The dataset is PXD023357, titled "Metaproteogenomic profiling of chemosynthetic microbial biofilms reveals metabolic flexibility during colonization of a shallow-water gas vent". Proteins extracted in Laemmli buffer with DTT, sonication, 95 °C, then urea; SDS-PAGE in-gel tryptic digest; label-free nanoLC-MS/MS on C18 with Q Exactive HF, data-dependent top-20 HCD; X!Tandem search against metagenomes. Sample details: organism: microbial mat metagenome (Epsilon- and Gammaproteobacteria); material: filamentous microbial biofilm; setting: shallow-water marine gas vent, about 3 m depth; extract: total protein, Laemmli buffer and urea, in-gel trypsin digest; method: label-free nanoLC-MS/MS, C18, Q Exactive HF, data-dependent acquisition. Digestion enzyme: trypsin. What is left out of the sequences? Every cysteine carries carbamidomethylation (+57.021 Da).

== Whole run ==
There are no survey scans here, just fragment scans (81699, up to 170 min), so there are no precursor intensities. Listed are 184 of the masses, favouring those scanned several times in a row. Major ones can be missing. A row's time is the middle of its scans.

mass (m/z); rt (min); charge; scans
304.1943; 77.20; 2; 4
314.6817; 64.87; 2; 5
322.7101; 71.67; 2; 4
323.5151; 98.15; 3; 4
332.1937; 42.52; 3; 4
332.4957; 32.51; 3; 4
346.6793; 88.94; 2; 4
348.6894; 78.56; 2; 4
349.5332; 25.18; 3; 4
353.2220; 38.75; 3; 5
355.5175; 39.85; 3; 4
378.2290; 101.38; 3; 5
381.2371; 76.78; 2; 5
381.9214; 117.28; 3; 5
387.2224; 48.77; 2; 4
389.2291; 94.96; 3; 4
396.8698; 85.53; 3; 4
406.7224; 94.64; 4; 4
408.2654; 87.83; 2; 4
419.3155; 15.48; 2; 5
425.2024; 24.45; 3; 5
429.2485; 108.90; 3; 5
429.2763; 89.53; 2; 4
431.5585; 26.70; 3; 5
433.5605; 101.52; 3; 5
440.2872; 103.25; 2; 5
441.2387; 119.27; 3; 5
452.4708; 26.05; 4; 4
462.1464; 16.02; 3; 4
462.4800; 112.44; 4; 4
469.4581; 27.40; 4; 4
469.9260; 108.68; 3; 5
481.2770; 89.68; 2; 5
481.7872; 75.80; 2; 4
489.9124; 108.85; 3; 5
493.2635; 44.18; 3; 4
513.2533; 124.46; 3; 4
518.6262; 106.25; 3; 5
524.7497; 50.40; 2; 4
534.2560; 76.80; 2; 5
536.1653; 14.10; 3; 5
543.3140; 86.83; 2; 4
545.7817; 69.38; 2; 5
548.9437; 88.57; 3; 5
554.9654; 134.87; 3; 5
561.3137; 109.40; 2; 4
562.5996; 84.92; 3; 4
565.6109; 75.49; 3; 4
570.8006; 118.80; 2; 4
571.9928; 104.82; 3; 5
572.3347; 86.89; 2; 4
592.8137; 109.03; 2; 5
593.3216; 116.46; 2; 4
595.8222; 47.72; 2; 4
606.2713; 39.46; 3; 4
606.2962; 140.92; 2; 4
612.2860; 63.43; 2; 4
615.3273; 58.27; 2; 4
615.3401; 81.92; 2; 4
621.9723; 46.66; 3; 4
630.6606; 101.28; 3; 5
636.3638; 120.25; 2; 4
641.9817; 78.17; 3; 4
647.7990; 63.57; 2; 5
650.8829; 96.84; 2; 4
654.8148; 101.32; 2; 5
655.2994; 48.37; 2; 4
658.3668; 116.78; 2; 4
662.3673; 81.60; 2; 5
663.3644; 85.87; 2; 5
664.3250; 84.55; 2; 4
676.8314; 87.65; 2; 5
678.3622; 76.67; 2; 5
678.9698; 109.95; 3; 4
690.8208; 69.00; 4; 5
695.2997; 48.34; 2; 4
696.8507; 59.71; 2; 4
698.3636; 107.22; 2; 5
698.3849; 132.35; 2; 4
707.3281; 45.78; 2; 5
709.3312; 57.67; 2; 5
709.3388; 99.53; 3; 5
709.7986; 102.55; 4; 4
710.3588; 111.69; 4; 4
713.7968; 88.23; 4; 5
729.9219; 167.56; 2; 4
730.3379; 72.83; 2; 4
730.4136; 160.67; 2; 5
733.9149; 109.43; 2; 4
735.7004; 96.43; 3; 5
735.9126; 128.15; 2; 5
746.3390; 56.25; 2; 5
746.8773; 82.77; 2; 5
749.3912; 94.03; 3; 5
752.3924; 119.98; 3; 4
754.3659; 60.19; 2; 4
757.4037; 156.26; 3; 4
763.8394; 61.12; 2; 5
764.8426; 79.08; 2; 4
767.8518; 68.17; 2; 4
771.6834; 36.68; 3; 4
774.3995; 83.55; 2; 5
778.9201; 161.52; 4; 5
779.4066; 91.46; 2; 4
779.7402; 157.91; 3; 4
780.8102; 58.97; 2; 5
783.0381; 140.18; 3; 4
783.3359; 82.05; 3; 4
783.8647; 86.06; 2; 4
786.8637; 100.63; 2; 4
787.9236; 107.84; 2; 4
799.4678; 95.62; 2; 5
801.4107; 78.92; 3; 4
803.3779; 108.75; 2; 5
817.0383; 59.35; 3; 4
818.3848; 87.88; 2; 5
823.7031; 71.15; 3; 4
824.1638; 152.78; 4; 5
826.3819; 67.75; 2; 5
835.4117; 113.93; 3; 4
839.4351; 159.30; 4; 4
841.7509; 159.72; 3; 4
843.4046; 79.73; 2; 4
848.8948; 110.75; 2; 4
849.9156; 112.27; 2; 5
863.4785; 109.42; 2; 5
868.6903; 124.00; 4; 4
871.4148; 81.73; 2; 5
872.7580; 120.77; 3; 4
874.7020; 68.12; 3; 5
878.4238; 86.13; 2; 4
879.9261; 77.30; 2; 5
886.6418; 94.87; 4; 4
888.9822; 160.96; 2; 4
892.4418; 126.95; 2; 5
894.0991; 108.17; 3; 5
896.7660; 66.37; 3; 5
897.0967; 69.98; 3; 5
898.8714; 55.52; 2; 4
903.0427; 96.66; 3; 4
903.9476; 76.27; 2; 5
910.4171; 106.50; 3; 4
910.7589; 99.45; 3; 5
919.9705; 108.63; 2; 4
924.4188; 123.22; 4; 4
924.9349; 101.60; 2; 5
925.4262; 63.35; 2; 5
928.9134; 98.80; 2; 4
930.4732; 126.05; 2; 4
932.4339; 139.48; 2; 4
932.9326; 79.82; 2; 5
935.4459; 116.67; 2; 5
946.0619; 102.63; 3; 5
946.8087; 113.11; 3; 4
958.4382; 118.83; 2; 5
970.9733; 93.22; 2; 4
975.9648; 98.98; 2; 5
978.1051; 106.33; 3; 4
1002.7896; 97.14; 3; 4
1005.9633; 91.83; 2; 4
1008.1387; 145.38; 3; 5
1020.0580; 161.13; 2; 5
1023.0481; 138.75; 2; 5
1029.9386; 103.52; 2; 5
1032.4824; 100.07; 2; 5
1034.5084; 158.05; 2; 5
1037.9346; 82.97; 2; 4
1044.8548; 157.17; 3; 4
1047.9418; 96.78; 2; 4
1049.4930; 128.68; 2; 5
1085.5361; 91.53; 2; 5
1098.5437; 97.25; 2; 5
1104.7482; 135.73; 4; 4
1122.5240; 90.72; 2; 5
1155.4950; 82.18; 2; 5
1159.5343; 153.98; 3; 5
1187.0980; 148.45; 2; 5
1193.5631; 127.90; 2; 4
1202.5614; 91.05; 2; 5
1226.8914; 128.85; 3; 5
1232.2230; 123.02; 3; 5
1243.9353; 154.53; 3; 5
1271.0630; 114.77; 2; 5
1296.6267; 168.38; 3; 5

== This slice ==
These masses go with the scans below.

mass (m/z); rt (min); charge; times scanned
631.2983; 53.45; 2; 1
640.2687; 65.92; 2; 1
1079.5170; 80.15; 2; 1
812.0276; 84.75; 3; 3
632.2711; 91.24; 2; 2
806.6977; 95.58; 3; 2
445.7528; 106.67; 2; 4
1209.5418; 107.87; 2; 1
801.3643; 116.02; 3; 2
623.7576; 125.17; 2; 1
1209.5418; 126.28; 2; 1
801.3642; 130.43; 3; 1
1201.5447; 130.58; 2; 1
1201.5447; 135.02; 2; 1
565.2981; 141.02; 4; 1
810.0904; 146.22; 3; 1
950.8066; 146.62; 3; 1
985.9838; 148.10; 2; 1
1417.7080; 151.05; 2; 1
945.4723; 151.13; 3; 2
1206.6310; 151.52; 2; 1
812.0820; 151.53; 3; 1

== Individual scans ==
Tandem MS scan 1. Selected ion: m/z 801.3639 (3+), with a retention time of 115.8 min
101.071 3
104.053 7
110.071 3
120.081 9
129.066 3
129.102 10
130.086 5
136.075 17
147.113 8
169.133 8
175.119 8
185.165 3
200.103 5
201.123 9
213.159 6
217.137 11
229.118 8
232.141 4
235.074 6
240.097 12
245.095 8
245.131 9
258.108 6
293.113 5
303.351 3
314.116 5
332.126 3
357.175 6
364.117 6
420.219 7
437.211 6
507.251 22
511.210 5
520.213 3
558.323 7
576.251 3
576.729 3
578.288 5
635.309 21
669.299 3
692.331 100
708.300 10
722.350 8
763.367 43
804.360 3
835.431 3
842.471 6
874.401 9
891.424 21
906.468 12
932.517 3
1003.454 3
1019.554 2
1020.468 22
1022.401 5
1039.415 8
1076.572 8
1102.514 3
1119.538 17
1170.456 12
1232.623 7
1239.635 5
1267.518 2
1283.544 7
Marked peaks: {"692.331": "y8", "763.367": "y9", "1020.468": "y11", "507.251": "y5", "891.424": "y10", "635.309": "y7", "1119.538": "y12", "136.075": "imm(Y)", "1170.456": "b10", "240.097": "internal-EQ-H2O", "217.137": "a2", "708.300": "b6", "245.131": "b2", "201.123": "internal-VE-CO", "874.401": "y10-NH3", "175.119": "y1", "1039.415": "b9", "229.118": "internal-VE", "245.095": "internal-PM(ox)", "1283.544": "b11", "1232.623": "y13", "104.053": "imm(M)", "420.219": "y4", "437.211": "y10-H2O++", "258.108": "internal-EQ", "235.074": "internal-M(ox)S", "357.175": "internal-VEQ", "213.159": "internal-IV", "1022.401": "b9-NH3", "200.103": "internal-QA", "293.113": "internal-YE", "578.288": "y6", "314.116": "internal-PM(ox)S-H2O", "232.141": "y2", "185.165": "internal-IV-CO", "332.126": "internal-PM(ox)S", "576.251": "b5-H2O", "101.071": "imm(Q)", "129.066": "internal-AG", "1102.514": "y12-NH3"}
Putative peptide: LMYEGNPM(ox)SMIVEQAGGASSTGR - 0.95

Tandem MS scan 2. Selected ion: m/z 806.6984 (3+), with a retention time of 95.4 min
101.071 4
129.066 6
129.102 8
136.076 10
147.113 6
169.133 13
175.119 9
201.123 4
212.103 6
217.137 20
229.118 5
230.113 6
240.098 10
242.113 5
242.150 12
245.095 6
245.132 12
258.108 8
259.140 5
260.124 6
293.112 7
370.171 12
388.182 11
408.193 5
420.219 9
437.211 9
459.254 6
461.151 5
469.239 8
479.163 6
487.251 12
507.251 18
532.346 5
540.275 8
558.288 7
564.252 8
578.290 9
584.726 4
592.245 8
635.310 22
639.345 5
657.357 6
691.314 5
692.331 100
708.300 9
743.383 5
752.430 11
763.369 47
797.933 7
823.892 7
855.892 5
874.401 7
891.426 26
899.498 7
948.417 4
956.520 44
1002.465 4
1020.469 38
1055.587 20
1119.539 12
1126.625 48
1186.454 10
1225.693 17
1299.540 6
Relative to scan 1, this peptide measures about 16.00 Da heavier. Shared peaks include that scan's y5, y6, y7, y8, y9, y10, y11 and y12. Shifted by that mass: that scan's b10 to 1186.454, b11 to 1299.540.
Marked peaks: {"692.331": "y8", "763.369": "y9", "1020.469": "y11", "891.426": "y10", "635.310": "y7", "217.137": "a2", "507.251": "y5", "1119.539": "y12", "245.132": "b2", "136.076": "imm(Y)", "1186.454": "b10", "240.098": "internal-EQ-H2O", "708.300": "b6", "175.119": "y1", "578.290": "y6", "420.219": "y4", "437.211": "y10-H2O++", "592.245": "internal-PM(ox)SM(ox)I", "258.108": "internal-EQ", "874.401": "y10-NH3", "293.112": "internal-YE", "823.892": "y17-CH4SO++", "1299.540": "b11", "479.163": "internal-PM(ox)SM(ox)", "129.066": "internal-AG", "212.103": "internal-NP", "230.113": "internal-EQ-CO", "245.095": "internal-PM(ox)", "229.118": "internal-VE", "855.892": "y17++", "691.314": "internal-PM(ox)SM(ox)IV", "408.193": "b3", "101.071": "imm(Q)", "1002.465": "y11-H2O", "201.123": "internal-VE-CO"}
Putative peptide: LMYEGNPM(ox)SM(ox)IVEQAGGASSTGR - 0.99

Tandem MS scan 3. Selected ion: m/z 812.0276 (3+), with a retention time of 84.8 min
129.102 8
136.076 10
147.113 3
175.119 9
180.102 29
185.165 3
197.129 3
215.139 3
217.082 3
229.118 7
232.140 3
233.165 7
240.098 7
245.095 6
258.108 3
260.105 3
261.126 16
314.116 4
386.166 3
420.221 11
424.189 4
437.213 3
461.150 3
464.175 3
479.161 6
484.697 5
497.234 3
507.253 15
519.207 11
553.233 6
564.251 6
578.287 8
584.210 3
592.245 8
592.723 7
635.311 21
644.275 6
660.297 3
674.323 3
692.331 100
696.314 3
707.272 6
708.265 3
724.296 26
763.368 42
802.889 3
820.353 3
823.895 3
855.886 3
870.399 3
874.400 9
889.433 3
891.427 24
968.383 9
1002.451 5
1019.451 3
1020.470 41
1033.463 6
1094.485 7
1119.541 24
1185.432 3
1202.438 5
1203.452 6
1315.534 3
Marked peaks: {"692.331": "y8", "763.368": "y9", "1020.470": "y11", "724.296": "b6", "891.427": "y10", "1119.541": "y12", "635.311": "y7", "261.126": "b2", "507.253": "y5", "420.221": "y4", "136.076": "imm(Y)", "874.400": "y10-NH3", "175.119": "y1", "578.287": "y6", "592.245": "b5-H2O", "229.118": "internal-VE", "240.098": "internal-EQ-H2O", "479.161": "internal-PM(diox)SM", "553.233": "b4", "707.272": "b6-NH3", "1002.451": "y11-H2O", "424.189": "b3", "232.140": "y2", "660.297": "b6-CH4SO", "258.108": "internal-EQ", "437.213": "y10-H2O++", "386.166": "internal-EQAG", "1185.432": "b10-NH3", "1315.534": "b11", "855.886": "y17++", "197.129": "b2-CH4SO", "464.175": "internal-YEGN", "674.323": "y8-H2O"}
Putative peptide: LM(ox)YEGNPM(diox)SMIVEQAGGASSTGR - 0.45; or LM(ox)YEGNPMSM(diox)IVEQAGGASSTGR - 0.45
The fragments leave the site open.

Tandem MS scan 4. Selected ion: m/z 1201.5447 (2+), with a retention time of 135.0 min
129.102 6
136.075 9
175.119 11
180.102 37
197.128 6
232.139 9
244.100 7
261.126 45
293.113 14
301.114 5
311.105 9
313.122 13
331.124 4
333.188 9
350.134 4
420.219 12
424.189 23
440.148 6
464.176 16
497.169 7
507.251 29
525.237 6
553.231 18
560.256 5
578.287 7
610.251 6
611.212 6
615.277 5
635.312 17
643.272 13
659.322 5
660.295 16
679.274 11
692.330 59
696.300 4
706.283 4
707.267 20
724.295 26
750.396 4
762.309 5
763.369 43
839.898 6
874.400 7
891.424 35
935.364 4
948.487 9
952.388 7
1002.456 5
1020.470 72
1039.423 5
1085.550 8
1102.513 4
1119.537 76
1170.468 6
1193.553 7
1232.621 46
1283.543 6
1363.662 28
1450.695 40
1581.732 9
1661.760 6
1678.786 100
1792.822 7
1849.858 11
The same neutral mass as scan 1, in a different charge state, but 19 min later. A modification may sit on another residue here, which would move the fragments between the two sites. Recurring here: that scan's y6, y7, y8, y9, y10, y11, y12 and y13.
Marked peaks: {"1678.786": "y17", "1119.537": "y12", "1020.470": "y11", "692.330": "y8", "1232.621": "y13", "261.126": "b2", "763.369": "y9", "1450.695": "y15", "891.424": "y10", "507.251": "y5", "1363.662": "y14", "724.295": "b6", "424.189": "b3", "707.267": "b6-NH3", "553.231": "b4", "635.312": "y7", "660.295": "b6-CH4SO", "464.176": "internal-YEGN", "293.113": "internal-YE", "420.219": "y4", "175.119": "y1", "1849.858": "y19", "136.075": "imm(Y)", "333.188": "y3", "232.139": "y2", "1581.732": "y16", "311.105": "internal-M(ox)Y", "1792.822": "y18", "952.388": "b8", "874.400": "y10-NH3", "497.169": "internal-M(ox)YEG", "578.287": "y6", "1170.468": "b10", "839.898": "y17++", "440.148": "internal-M(ox)YE", "525.237": "a4", "610.251": "b5", "1283.543": "b11", "1661.760": "y17-NH3", "197.128": "b2-CH4SO", "560.256": "internal-PMSMI", "1039.423": "b9", "659.322": "internal-PMSMIV", "1002.456": "y11-H2O", "301.114": "internal-EGN", "935.364": "b8-NH3", "706.283": "b6-H2O", "350.134": "internal-YEG", "1102.513": "y12-NH3", "696.300": "a6"}
Putative peptide: LM(ox)YEGNPMSMIVEQAGGASSTGR - 0.99

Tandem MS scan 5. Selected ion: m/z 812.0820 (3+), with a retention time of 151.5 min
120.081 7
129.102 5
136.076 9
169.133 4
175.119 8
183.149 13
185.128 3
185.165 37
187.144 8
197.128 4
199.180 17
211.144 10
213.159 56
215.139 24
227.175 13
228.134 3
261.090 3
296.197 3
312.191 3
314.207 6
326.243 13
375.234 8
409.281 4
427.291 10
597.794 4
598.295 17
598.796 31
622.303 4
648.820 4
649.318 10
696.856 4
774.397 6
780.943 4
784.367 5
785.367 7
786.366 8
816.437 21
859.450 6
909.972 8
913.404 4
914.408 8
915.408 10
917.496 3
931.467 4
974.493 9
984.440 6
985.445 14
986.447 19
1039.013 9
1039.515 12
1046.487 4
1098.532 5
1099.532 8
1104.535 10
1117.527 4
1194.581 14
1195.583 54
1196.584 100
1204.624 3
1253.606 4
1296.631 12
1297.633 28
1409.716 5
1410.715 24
Marked peaks: no ion series assigned
Putative peptide: unknown

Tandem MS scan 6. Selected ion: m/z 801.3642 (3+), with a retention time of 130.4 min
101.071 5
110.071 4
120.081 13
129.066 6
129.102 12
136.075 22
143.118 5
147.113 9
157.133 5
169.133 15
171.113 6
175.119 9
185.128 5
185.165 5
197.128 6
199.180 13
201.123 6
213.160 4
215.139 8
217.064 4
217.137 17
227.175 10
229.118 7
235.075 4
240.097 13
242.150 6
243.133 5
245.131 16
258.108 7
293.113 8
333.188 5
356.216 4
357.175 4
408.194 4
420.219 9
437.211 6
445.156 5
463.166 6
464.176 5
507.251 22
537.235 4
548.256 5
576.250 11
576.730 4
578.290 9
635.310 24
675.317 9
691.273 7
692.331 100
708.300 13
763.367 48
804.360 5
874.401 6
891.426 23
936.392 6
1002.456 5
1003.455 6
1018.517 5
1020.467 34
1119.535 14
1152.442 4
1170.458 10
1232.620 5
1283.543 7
The same precursor as scan 1, but 15 min later. A modification may sit on another residue here, which would move the fragments between the two sites. The peaks in common include scan 1's y6, y7, y8, y9, y10, y11, y12 and y13.
Marked peaks: {"692.331": "y8", "763.367": "y9", "1020.467": "y11", "635.310": "y7", "891.426": "y10", "507.251": "y5", "136.075": "imm(Y)", "217.137": "a2", "245.131": "b2", "1119.535": "y12", "708.300": "b6", "240.097": "internal-EQ-H2O", "576.250": "b5-H2O", "1170.458": "b10", "578.290": "y6", "175.119": "y1", "420.219": "y4", "675.317": "internal-PMSM(ox)IV", "293.113": "internal-YE", "258.108": "internal-EQ", "229.118": "internal-VE", "1283.543": "b11", "691.273": "b6-NH3", "1003.455": "y11-H2O 13C", "874.401": "y10-NH3", "463.166": "internal-PMSM(ox)", "936.392": "b8", "437.211": "y10-H2O++", "201.123": "internal-VE-CO", "129.066": "internal-AG", "185.165": "internal-IV-CO", "333.188": "y3", "1002.456": "y11-H2O", "464.176": "internal-YEGN", "1232.620": "y13", "101.071": "imm(Q)", "217.064": "internal-SM(ox)-H2O", "408.194": "b3", "235.075": "internal-SM(ox)", "213.160": "internal-IV", "357.175": "internal-VEQ", "537.235": "b4", "1152.442": "b10-H2O"}
Putative peptide: LMYEGNPMSM(ox)IVEQAGGASSTGR - 0.80; or LMYEGNPM(ox)SMIVEQAGGASSTGR - 0.20
The fragments leave the site open.

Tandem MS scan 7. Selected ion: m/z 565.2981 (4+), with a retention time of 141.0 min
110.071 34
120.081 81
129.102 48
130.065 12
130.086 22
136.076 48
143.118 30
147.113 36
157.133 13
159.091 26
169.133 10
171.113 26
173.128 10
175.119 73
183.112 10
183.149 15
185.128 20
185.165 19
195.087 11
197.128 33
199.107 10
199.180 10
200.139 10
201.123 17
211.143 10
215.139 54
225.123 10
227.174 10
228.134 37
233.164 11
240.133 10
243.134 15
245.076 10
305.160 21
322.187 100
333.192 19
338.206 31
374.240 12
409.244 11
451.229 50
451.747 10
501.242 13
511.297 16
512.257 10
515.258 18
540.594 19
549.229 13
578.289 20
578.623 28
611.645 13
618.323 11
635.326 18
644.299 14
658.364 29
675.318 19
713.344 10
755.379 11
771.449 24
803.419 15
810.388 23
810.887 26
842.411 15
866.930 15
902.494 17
Marked peaks: {"120.081": "imm(F)", "215.139": "a2", "129.102": "y1-H2O", "147.113": "y1", "110.071": "imm(H)", "338.206": "b3-H2O", "578.623": "y15+++ 13C", "159.091": "imm(W)", "810.887": "y14++ 13C", "810.388": "y14++", "130.086": "y1-NH3", "578.289": "y15+++", "540.594": "y14+++", "333.192": "y2", "842.411": "y7", "866.930": "y15++", "243.134": "b2", "618.323": "y5", "755.379": "y6", "409.244": "b4-H2O", "225.123": "b2-H2O", "713.344": "y12++"}
Putative peptide: ELLAVLGHELGHFSHGDIWK - 0.90

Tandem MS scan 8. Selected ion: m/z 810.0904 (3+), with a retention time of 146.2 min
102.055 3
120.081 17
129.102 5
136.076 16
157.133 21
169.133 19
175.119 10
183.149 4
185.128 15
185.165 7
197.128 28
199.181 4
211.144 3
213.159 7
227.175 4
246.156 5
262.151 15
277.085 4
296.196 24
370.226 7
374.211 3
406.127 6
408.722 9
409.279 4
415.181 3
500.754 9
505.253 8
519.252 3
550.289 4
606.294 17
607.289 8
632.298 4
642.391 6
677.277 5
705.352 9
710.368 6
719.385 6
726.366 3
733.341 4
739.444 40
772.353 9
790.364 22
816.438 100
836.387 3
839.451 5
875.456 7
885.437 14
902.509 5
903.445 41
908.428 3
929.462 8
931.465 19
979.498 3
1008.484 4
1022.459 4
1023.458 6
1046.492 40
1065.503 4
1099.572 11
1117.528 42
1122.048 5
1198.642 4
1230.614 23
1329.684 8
Marked peaks: {"816.438": "y7", "1117.528": "y10", "903.445": "b8", "1046.492": "y9", "197.128": "internal-PV", "296.196": "internal-PVV", "1230.614": "y11", "790.364": "b7", "157.133": "internal-IA-CO", "169.133": "internal-PV-CO", "931.465": "y8", "185.128": "internal-IA", "885.437": "b8-H2O", "1099.572": "b10", "175.119": "y1", "408.722": "y7++", "772.353": "b7-H2O", "705.352": "a6", "505.253": "y4", "1329.684": "y12", "875.456": "a8", "185.165": "internal-VI-CO", "213.159": "internal-VI", "719.385": "y6", "406.127": "internal-M(ox)EE", "246.156": "y2", "839.451": "y16-H2O++", "277.085": "internal-M(ox)E", "183.149": "internal-IP-CO", "1198.642": "b11", "409.279": "internal-IPVV", "733.341": "b6", "199.181": "a2", "227.175": "b2", "632.298": "b5", "374.211": "b3", "726.366": "b7-CH4SO", "102.055": "imm(E)", "211.144": "internal-IP", "415.181": "internal-IADD"}
Putative peptide: LLM(ox)EETGIPVVIADDPLTCVAR - 0.99

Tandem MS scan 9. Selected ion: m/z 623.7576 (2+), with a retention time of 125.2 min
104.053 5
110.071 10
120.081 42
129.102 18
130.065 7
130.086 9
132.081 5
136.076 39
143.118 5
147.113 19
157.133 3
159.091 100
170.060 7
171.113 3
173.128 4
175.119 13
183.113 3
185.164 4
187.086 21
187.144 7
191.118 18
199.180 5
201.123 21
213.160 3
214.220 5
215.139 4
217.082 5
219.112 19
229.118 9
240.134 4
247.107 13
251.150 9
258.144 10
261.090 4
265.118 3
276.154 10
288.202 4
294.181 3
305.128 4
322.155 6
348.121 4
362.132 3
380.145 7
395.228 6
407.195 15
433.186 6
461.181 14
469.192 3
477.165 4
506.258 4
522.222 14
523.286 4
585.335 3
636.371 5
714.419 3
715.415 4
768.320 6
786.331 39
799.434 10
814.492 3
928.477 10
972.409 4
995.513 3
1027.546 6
Marked peaks: {"159.091": "imm(W)", "136.076": "imm(Y)", "786.331": "y6", "147.113": "y1", "129.102": "y1-H2O", "407.195": "y3", "522.222": "y4", "461.181": "b3", "247.107": "a2", "276.154": "y2", "258.144": "y2-H2O", "130.086": "y1-NH3", "380.145": "internal-YTD", "433.186": "a3", "768.320": "y6-H2O", "217.082": "internal-TD", "104.053": "imm(M)", "261.090": "internal-ME", "477.165": "internal-TDME", "972.409": "y7", "348.121": "internal-TDM", "362.132": "internal-YTD-H2O", "265.118": "internal-YT"}
Putative peptide: (pyro)-QYWYTDMEK - 0.99

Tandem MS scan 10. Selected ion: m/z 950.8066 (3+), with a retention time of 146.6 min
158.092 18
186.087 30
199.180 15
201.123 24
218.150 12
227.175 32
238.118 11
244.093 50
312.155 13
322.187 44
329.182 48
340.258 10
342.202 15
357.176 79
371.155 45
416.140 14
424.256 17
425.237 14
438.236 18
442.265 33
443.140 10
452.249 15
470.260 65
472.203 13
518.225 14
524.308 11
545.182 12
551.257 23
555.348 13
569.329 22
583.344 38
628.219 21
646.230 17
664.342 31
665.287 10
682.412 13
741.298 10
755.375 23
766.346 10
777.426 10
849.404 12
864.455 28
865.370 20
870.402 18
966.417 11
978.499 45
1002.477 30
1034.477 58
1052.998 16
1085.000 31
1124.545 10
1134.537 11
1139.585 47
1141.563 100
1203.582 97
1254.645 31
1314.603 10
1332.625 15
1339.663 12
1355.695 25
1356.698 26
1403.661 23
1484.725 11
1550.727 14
Marked peaks: {"1203.582": "y11", "357.176": "internal-TPSA", "1034.477": "y19++", "244.093": "b3", "1139.585": "y11-CH4SO", "371.155": "internal-PSAD", "1085.000": "y20++", "1002.477": "y19-CH4SO++", "201.123": "y2-NH3", "1403.661": "y13", "755.375": "y7", "569.329": "b6", "870.402": "y8", "438.236": "y4", "1052.998": "y20-CH4SO++", "1332.625": "y12", "1550.727": "y14", "518.225": "internal-PSADF", "682.412": "b7", "849.404": "y15++", "1339.663": "y13-CH4SO", "218.150": "y2", "340.258": "internal-LLI", "1314.603": "y12-H2O"}
Putative peptide: GADVLLITPSADFFAEPHVDGLM(ox)GYAK - 0.98

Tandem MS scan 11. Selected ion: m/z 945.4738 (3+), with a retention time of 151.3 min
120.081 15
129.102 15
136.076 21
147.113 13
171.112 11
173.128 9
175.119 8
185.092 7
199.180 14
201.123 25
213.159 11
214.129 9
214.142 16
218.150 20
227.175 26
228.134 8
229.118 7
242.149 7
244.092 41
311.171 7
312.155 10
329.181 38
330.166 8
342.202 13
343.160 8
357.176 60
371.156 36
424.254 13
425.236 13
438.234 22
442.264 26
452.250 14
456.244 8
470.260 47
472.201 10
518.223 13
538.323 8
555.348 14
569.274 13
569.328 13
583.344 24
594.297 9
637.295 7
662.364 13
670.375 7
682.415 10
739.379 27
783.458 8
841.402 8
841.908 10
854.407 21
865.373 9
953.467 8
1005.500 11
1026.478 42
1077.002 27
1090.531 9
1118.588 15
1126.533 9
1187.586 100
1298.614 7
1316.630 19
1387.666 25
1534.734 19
Compared with scan 10, the neutral mass is about 16.00 Da lighter. Shared peaks include scan 10's b3, b6, b7, y2 and y4. Moved by the same mass: scan 10's y7 to 739.379, y8 to 854.407, y11 to 1187.586, y12 to 1316.630, y13 to 1387.666.
Marked peaks: {"1187.586": "y11", "357.176": "internal-TPSA", "1026.478": "y19++", "244.092": "b3", "371.156": "internal-PSAD", "739.379": "y7", "1077.002": "y20++", "227.175": "internal-LL", "1387.666": "y13", "201.123": "y2-NH3", "438.234": "y4", "136.076": "imm(Y)", "854.407": "y8", "218.150": "y2", "1534.734": "y14", "1316.630": "y12", "129.102": "y1-H2O", "120.081": "imm(F)", "199.180": "internal-LL-CO", "569.328": "b6", "569.274": "y5", "147.113": "y1", "518.223": "internal-PSADF", "171.112": "internal-GL", "213.159": "internal-VL", "682.415": "b7", "841.908": "y15++ 13C", "1090.531": "y10", "594.297": "y11++", "841.402": "y15++", "783.458": "b8", "456.244": "b5", "953.467": "y9", "343.160": "b4", "1298.614": "y12-H2O", "185.092": "internal-PS"}
Putative peptide: GADVLLITPSADFFAEPHVDGLMGYAK - 0.99

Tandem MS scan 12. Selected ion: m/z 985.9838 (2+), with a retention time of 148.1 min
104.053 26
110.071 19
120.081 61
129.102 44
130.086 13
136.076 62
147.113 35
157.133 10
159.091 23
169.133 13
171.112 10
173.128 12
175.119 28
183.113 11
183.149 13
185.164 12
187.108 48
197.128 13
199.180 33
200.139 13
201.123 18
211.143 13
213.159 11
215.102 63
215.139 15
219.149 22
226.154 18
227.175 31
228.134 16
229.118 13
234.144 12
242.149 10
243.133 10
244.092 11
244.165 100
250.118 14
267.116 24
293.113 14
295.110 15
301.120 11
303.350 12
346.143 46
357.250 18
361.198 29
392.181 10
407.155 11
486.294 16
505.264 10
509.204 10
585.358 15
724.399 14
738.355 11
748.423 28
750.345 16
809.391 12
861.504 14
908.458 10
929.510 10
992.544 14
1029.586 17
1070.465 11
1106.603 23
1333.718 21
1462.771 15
Marked peaks: {"244.165": "y2", "215.102": "b2", "136.076": "imm(Y)", "187.108": "a2", "346.143": "b3", "129.102": "y1-H2O", "147.113": "y1", "748.423": "y6", "104.053": "imm(M)", "267.116": "internal-MY-CO", "1106.603": "y9", "1333.718": "y11", "357.250": "y3", "226.154": "y2-H2O", "201.123": "internal-VE-CO", "486.294": "y4", "228.134": "internal-NL", "1462.771": "y12", "585.358": "y5", "295.110": "internal-MY", "215.139": "internal-EI-CO", "293.113": "internal-YE", "992.544": "y8", "861.504": "y7", "211.143": "internal-IP", "130.086": "y1-NH3", "200.139": "internal-NL-CO", "229.118": "internal-VE", "183.149": "internal-IP-CO", "244.092": "internal-EN", "407.155": "internal-YEN", "505.264": "internal-IYVE", "243.133": "internal-EI", "509.204": "b4", "392.181": "internal-YVE"}
Putative peptide: DVMYENLNMIYVEIPK - 0.99

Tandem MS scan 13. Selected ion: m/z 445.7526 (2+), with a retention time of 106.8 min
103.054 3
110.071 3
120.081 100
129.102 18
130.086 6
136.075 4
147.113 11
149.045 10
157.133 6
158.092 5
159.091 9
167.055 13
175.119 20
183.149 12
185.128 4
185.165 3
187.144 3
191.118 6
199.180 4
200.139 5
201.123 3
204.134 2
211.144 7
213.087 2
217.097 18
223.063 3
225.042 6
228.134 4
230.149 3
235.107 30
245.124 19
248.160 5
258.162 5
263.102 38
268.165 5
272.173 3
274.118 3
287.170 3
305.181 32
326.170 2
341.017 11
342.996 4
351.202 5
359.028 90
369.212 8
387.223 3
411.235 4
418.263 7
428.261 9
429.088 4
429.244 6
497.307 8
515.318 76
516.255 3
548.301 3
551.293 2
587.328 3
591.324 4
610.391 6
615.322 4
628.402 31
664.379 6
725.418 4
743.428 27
Marked peaks: {"120.081": "imm(F)", "515.318": "y5", "263.102": "b2", "628.402": "y6", "235.107": "a2", "743.428": "y7", "129.102": "y1-H2O", "147.113": "y1", "497.307": "y5-H2O", "369.212": "internal-TIGP", "130.086": "y1-NH3", "610.391": "y6-H2O", "268.165": "internal-IGP", "258.162": "y5++", "725.418": "y7-H2O"}
Putative peptide: FDITIGPK - 0.60

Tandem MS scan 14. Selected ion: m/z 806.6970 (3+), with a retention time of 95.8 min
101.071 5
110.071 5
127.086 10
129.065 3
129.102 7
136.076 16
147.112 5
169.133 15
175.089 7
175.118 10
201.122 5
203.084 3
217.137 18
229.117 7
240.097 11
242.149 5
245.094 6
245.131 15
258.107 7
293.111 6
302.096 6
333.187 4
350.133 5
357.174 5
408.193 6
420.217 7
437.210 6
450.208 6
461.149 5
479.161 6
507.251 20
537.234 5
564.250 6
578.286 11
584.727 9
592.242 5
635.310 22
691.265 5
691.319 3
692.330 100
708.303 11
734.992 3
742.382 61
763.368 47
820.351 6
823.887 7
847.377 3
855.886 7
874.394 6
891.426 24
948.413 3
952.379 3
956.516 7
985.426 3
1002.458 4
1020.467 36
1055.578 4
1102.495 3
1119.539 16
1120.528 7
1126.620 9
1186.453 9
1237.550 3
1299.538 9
Same precursor as scan 2 and at about the same time. The peaks in common include scan 2's y6, y7, y8, y9, y10, y11, y12 and y17++.
Marked peaks: {"692.330": "y8", "763.368": "y9", "1020.467": "y11", "891.426": "y10", "635.310": "y7", "507.251": "y5", "217.137": "a2", "1119.539": "y12", "136.076": "imm(Y)", "245.131": "b2", "578.286": "y6", "240.097": "internal-EQ-H2O", "708.303": "b6", "175.118": "y1", "1299.538": "b11", "1186.453": "b10", "855.886": "y17++", "229.117": "internal-VE", "420.217": "y4", "823.887": "y17-CH4SO++", "258.107": "internal-EQ", "874.394": "y10-NH3", "293.111": "internal-YE", "245.094": "internal-PM(ox)", "437.210": "y10-H2O++", "479.161": "internal-PM(ox)SM(ox)", "408.193": "b3", "537.234": "b4", "201.122": "internal-VE-CO", "592.242": "internal-PM(ox)SM(ox)I", "357.174": "internal-VEQ", "101.071": "imm(Q)", "350.133": "internal-YEG", "1002.458": "y11-H2O", "333.187": "y3", "129.065": "internal-AG", "952.379": "b8", "847.377": "y17-NH3++"}
Putative peptide: LMYEGNPM(ox)SM(ox)IVEQAGGASSTGR - 0.99

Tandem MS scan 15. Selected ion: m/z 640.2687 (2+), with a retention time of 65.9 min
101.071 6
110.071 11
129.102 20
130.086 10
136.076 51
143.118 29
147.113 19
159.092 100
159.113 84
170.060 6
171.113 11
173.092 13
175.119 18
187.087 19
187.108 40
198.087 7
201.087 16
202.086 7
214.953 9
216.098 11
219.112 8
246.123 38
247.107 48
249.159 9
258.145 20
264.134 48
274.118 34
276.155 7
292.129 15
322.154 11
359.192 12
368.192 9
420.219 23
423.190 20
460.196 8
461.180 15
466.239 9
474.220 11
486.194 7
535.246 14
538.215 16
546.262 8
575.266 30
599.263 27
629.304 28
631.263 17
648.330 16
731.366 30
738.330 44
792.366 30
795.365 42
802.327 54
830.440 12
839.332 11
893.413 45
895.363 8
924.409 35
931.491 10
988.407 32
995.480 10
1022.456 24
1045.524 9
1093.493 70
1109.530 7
Marked peaks: {"159.092": "imm(W)", "802.327": "y6", "136.076": "imm(Y)", "264.134": "a2", "738.330": "y6-CH4SO", "924.409": "y7-CH4SO", "274.118": "b2-H2O", "988.407": "y7", "575.266": "y5-CH4SO", "129.102": "y1-H2O", "423.190": "y3", "258.145": "y2-H2O", "147.113": "y1", "631.263": "precursor-H2O++", "538.215": "y4", "461.180": "b3-NH3", "292.129": "b2", "359.192": "y3-CH4SO", "839.332": "b6-H2O", "474.220": "y4-CH4SO", "130.086": "y1-NH3", "460.196": "b3-H2O", "486.194": "y7-NH3++", "276.155": "y2", "101.071": "a1"}
Putative peptide: QYWYTDM(ox)EK - 0.99
Likely co-fragmented peptide: GINTVM(ox)LDTGSR [z=2] - b2 171.113, y1 175.119, y4 420.219, y5 535.246, y6 648.330, y7 795.365, y9 995.480, y10 1109.530

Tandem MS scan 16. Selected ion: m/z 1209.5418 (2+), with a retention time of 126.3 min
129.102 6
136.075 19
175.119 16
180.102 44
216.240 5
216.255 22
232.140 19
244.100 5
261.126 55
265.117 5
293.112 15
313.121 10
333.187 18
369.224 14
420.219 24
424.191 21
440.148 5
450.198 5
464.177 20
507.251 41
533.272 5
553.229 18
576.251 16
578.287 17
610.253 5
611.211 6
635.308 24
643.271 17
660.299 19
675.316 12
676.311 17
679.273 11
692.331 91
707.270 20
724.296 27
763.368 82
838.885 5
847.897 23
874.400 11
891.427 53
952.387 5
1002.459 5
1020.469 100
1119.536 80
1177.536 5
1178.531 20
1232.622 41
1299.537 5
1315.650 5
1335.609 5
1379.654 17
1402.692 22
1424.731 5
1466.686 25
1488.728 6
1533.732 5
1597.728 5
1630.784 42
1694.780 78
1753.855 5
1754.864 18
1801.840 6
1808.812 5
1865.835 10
Same neutral mass as scan 14, at another charge, but 31 min later. A modification may sit on another residue here, which would move the fragments between the two sites. Shared peaks include scan 14's y5, y6, y7, y8, y9, y10, y11 and y12.
Marked peaks: {"1020.469": "y11", "692.331": "y8", "763.368": "y9", "1119.536": "y12", "1694.780": "y17", "261.126": "b2", "891.427": "y10", "1630.784": "y17-CH4SO", "1232.622": "y13", "507.251": "y5", "724.296": "b6", "1466.686": "y15", "635.308": "y7", "420.219": "y4", "847.897": "y17++", "1402.692": "y15-CH4SO", "424.191": "b3", "464.177": "internal-YEGN", "707.270": "b6-NH3", "232.140": "y2", "136.075": "imm(Y)", "660.299": "b6-CH4SO", "553.229": "b4", "333.187": "y3", "578.287": "y6", "1379.654": "y14", "576.251": "internal-PMSM(ox)I", "175.119": "y1", "293.112": "internal-YE", "675.316": "internal-PMSM(ox)IV", "874.400": "y10-NH3", "1865.835": "y19", "1801.840": "y19-CH4SO", "1597.728": "y16", "1315.650": "y14-CH4SO", "265.117": "internal-YE-CO", "1002.459": "y11-H2O", "1299.537": "b11", "952.387": "b8", "1533.732": "y16-CH4SO", "440.148": "internal-M(ox)YE", "1808.812": "y18", "1177.536": "precursor-CH4SO++", "610.253": "b5", "838.885": "y17-H2O++"}
Putative peptide: LM(ox)YEGNPMSM(ox)IVEQAGGASSTGR - 0.99

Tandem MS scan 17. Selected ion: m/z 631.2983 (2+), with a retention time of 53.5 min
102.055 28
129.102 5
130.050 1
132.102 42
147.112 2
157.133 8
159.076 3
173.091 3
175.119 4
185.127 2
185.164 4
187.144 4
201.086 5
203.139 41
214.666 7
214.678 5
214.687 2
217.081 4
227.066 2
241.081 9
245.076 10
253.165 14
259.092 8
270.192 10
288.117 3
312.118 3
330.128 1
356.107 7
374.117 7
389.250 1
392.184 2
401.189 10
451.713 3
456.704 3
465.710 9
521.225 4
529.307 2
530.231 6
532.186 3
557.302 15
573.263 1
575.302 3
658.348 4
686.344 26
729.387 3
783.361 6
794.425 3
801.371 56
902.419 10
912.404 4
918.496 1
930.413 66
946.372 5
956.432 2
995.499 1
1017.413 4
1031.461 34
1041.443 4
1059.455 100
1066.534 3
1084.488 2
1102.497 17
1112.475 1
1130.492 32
Marked peaks: {"1059.455": "b9", "930.413": "b8", "801.371": "b7", "132.102": "y1", "203.139": "y2", "1031.461": "a9", "1130.492": "b10", "102.055": "imm(E)", "686.344": "b6", "1102.497": "a10", "557.302": "b5", "253.165": "b2-NH3", "270.192": "b2", "902.419": "a8", "245.076": "internal-ED", "401.189": "b7++", "465.710": "b8++", "241.081": "internal-EE-H2O", "259.092": "internal-EE", "356.107": "internal-EED-H2O", "374.117": "internal-EED", "783.361": "b7-H2O", "530.231": "b9++", "201.086": "internal-EA", "521.225": "b9-H2O++", "912.404": "b8-H2O", "1041.443": "b9-H2O", "217.081": "internal-ED-CO", "658.348": "a6", "159.076": "internal-TG", "456.704": "b8-H2O++", "312.118": "internal-EEA-H2O", "288.117": "internal-TGE", "173.091": "internal-EA-CO", "529.307": "a5", "392.184": "b7-H2O++", "185.127": "y2-H2O", "227.066": "internal-ED-H2O", "330.128": "internal-EEA", "1112.475": "b10-H2O"}
Putative peptide: IRTGEEDEEAL - 0.99

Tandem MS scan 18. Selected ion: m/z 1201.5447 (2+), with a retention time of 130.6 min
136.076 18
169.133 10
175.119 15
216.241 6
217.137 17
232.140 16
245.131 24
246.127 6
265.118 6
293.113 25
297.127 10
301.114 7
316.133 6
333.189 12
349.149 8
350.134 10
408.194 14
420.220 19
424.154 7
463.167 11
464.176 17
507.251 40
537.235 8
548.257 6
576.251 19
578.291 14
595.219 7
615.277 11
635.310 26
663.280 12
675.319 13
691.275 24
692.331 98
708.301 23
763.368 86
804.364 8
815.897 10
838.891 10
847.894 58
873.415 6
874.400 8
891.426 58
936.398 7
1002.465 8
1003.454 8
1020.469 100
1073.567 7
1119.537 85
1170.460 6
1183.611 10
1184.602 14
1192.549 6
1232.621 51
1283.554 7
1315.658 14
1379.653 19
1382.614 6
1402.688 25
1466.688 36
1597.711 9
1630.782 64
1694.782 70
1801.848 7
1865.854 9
Same precursor as scan 4, but 4 min earlier. A modification may sit on another residue here, which would move the fragments between the two sites. Recurring here: scan 4's y6, y7, y8, y9, y10, y11, y12 and y13.
Marked peaks: {"1020.469": "y11", "692.331": "y8", "763.368": "y9", "1119.537": "y12", "1694.782": "y17", "1630.782": "y17-CH4SO", "847.894": "y17++", "891.426": "y10", "1232.621": "y13", "507.251": "y5", "1466.688": "y15", "635.310": "y7", "293.113": "internal-YE", "1402.688": "y15-CH4SO", "691.275": "b6-NH3", "245.131": "b2", "708.301": "b6", "420.220": "y4", "1379.653": "y14", "576.251": "b5-H2O", "136.076": "imm(Y)", "217.137": "a2", "464.176": "internal-YEGN", "232.140": "y2", "175.119": "y1", "578.291": "y6", "1315.658": "y14-CH4SO", "408.194": "b3", "675.319": "internal-PMSM(ox)IV", "333.189": "y3", "463.167": "internal-PMSM(ox)", "838.891": "y17-H2O++", "815.897": "y17-CH4SO++", "350.134": "internal-YEG", "1865.854": "y19", "1002.465": "y11-H2O", "537.235": "b4", "874.400": "y10-NH3", "936.398": "b8", "424.154": "internal-MYE", "1801.848": "y19-CH4SO", "301.114": "internal-EGN", "1283.554": "b11", "265.118": "internal-YE-CO", "316.133": "internal-PMS", "1382.614": "b12", "873.415": "y10-H2O", "1170.460": "b10"}
Putative peptide: LMYEGNPMSM(ox)IVEQAGGASSTGR - 0.99

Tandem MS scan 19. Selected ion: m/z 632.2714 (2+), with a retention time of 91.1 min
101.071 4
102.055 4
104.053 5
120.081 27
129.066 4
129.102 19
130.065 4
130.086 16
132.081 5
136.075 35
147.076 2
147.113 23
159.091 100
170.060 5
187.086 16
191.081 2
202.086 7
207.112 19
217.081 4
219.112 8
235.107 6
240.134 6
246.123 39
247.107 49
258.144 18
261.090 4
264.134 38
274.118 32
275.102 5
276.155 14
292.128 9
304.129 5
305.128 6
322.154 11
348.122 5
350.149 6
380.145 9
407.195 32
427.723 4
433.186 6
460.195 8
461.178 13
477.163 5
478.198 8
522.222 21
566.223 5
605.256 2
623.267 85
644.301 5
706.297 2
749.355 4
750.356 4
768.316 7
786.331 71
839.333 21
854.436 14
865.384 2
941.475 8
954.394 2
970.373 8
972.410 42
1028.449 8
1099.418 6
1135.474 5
Compared with scan 15, this peptide measures about 15.99 Da lighter. Shared peaks include scan 15's b2, y1 and y2. Shifted by that mass: scan 15's y3 to 407.195, y4 to 522.222, y6 to 786.331, y7 to 972.410.
Marked peaks: {"159.091": "imm(W)", "623.267": "y5", "786.331": "y6", "972.410": "y7", "264.134": "a2", "136.075": "imm(Y)", "274.118": "b2-H2O", "407.195": "y3", "147.113": "y1", "522.222": "y4", "839.333": "b6-H2O", "129.102": "y1-H2O", "258.144": "y2-H2O", "130.086": "y1-NH3", "276.155": "y2", "461.178": "b3-NH3", "322.154": "internal-YW-CO", "380.145": "internal-YTD", "292.128": "b2", "478.198": "y7-NH3++", "970.373": "b7-H2O", "460.195": "b3-H2O", "768.316": "y6-H2O", "350.149": "internal-YW", "1099.418": "b8-H2O", "1135.474": "y8", "477.163": "internal-TDME", "104.053": "imm(M)", "348.122": "internal-TDM", "275.102": "b2-NH3", "566.223": "internal-WYTD", "101.071": "a1", "217.081": "internal-TD", "261.090": "internal-ME", "102.055": "imm(E)", "954.394": "y7-H2O", "605.256": "y5-H2O"}
Putative peptide: QYWYTDMEK - 0.99

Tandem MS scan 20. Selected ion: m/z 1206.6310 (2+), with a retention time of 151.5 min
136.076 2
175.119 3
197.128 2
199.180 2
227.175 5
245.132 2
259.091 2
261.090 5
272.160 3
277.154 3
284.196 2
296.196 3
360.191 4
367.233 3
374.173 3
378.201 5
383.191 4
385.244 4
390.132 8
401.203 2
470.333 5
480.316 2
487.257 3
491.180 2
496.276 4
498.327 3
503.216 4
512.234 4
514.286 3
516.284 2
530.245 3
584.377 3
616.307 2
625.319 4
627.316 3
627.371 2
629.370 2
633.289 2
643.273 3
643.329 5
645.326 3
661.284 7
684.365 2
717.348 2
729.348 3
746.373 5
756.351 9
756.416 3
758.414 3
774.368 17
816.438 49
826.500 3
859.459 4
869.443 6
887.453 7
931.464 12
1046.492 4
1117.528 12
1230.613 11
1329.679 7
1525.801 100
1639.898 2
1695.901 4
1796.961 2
Relative to scan 8, this peptide measures about 16.00 Da lighter. Shared peaks include that scan's b2, y1, y7, y8, y9, y10, y11 and y12. Moved by the same mass: scan 8's b6 to 717.348, b7 to 774.368, b8 to 887.453.
Marked peaks: {"1525.801": "y14", "816.438": "y7", "774.368": "b7", "1117.528": "y10", "931.464": "y8", "1230.613": "y11", "756.351": "b7-H2O", "390.132": "internal-MEE", "1329.679": "y12", "887.453": "b8", "869.443": "b8-H2O", "261.090": "internal-ME", "746.373": "a7", "227.175": "b2", "503.216": "internal-LMEE", "1695.901": "y16", "1046.492": "y9", "859.459": "a8", "175.119": "y1", "487.257": "b4", "367.233": "internal-GIPV", "296.196": "internal-PVV", "374.173": "internal-LME", "272.160": "internal-TGI", "199.180": "a2", "197.128": "internal-PV", "284.196": "internal-VIA", "491.180": "internal-MEET", "1796.961": "y17", "401.203": "internal-ETGI", "480.316": "internal-PVVIA", "245.132": "internal-LM", "259.091": "internal-EE", "717.348": "b6"}
Putative peptide: LLMEETGIPVVIADDPLTCVAR - 0.99

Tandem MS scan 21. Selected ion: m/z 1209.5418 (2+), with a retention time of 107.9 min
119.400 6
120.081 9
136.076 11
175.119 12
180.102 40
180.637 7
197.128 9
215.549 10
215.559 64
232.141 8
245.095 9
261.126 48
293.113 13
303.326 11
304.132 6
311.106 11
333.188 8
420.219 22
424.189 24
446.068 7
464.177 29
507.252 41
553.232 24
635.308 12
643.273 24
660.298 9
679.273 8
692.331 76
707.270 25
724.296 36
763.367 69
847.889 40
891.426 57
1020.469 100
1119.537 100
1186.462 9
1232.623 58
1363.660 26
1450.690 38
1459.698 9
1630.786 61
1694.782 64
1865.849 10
The same precursor as scan 16, but 18 min earlier. A modification may sit on another residue here, which would move the fragments between the two sites. Recurring here: that scan's y9, y10, y11, y12, y13, y17, y17++ and y19.
Marked peaks: {"1119.537": "y12", "1020.469": "y11", "692.331": "y8", "763.367": "y9", "1694.782": "y17", "1630.786": "y17-CH4SO", "1232.623": "y13", "891.426": "y10", "261.126": "b2", "507.252": "y5", "847.889": "y17++", "1450.690": "y15", "724.296": "b6", "464.177": "internal-YEGN", "1363.660": "y14", "707.270": "b6-NH3", "553.232": "b4", "424.189": "b3", "420.219": "y4", "293.113": "internal-YE", "175.119": "y1", "635.308": "y7", "311.106": "internal-M(ox)Y", "136.076": "imm(Y)", "1865.849": "y19", "1186.462": "b10", "245.095": "internal-PM(ox)", "660.298": "b6-CH4SO", "197.128": "b2-CH4SO", "232.141": "y2", "333.188": "y3"}
Putative peptide: LM(ox)YEGNPM(ox)SMIVEQAGGASSTGR - 0.99

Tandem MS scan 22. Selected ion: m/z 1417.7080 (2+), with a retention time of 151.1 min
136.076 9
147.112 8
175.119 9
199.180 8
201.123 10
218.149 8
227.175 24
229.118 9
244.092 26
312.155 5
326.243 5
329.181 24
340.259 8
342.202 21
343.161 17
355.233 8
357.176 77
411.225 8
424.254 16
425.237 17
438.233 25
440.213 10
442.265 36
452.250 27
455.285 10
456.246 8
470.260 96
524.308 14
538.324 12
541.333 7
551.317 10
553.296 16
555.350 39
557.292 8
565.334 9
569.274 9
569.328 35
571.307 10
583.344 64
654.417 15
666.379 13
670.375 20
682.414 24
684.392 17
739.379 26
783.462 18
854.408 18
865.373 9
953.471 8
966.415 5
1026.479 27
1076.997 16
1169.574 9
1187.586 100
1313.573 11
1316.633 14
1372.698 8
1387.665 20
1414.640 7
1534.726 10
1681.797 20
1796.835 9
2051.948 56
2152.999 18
Same neutral mass as scan 11, in a different charge state and at about the same time. The peaks in common include that scan's y8, y9, y11, y12, y13, y14, y19++ and y20++.
Marked peaks: {"1187.586": "y11", "357.176": "internal-TPSA", "2051.948": "y19", "569.328": "b6", "1026.479": "y19++", "739.379": "y7", "244.092": "b3", "438.233": "y4", "682.414": "b7", "227.175": "internal-LL", "1387.665": "y13", "1681.797": "y15", "783.462": "b8", "2152.999": "y20", "854.408": "y8", "343.161": "b4", "1076.997": "y20++", "654.417": "a7", "1316.633": "y12", "551.317": "b6-H2O", "201.123": "y2-NH3", "1534.726": "y14", "569.274": "y5", "1169.574": "y11-H2O", "1796.835": "y16", "136.076": "imm(Y)", "340.259": "internal-LLI", "218.149": "y2", "199.180": "internal-LL-CO", "953.471": "y9", "147.112": "y1", "456.246": "b5", "541.333": "a6", "326.243": "internal-VLL"}
Putative peptide: GADVLLITPSADFFAEPHVDGLMGYAK - 0.99

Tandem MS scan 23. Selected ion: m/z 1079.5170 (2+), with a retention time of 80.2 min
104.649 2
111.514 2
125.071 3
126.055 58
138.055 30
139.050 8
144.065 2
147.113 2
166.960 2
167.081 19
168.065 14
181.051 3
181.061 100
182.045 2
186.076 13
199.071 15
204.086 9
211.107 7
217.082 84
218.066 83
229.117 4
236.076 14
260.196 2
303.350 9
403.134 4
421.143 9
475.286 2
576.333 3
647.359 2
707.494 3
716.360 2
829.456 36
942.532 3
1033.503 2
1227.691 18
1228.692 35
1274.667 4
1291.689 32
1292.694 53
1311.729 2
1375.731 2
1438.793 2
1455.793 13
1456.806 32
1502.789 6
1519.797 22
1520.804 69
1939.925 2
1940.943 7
Marked peaks: no ion series assigned
Putative peptide: no reliable match

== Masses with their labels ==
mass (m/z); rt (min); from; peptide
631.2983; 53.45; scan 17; IRTGEEDEEAL
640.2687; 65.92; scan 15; QYWYTDM(ox)EK
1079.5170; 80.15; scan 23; unknown
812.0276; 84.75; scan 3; LM(ox)YEGNPM(diox)SMIVEQAGGASSTGR (site uncertain)
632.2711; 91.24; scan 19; QYWYTDMEK
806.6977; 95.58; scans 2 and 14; LMYEGNPM(ox)SM(ox)IVEQAGGASSTGR
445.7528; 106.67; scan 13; FDITIGPK (uncertain)
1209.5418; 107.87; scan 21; LM(ox)YEGNPM(ox)SMIVEQAGGASSTGR
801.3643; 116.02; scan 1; LMYEGNPM(ox)SMIVEQAGGASSTGR
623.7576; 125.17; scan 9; (pyro)-QYWYTDMEK
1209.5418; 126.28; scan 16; LM(ox)YEGNPMSM(ox)IVEQAGGASSTGR
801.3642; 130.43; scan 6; LMYEGNPMSM(ox)IVEQAGGASSTGR (site uncertain)
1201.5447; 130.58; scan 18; LMYEGNPMSM(ox)IVEQAGGASSTGR
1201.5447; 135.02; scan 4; LM(ox)YEGNPMSMIVEQAGGASSTGR
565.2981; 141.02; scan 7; ELLAVLGHELGHFSHGDIWK
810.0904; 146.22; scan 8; LLM(ox)EETGIPVVIADDPLTCVAR
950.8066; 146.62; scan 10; GADVLLITPSADFFAEPHVDGLM(ox)GYAK
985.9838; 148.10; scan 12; DVMYENLNMIYVEIPK
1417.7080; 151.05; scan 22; GADVLLITPSADFFAEPHVDGLMGYAK
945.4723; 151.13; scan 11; GADVLLITPSADFFAEPHVDGLMGYAK
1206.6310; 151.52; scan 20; LLMEETGIPVVIADDPLTCVAR
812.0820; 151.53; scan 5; unknown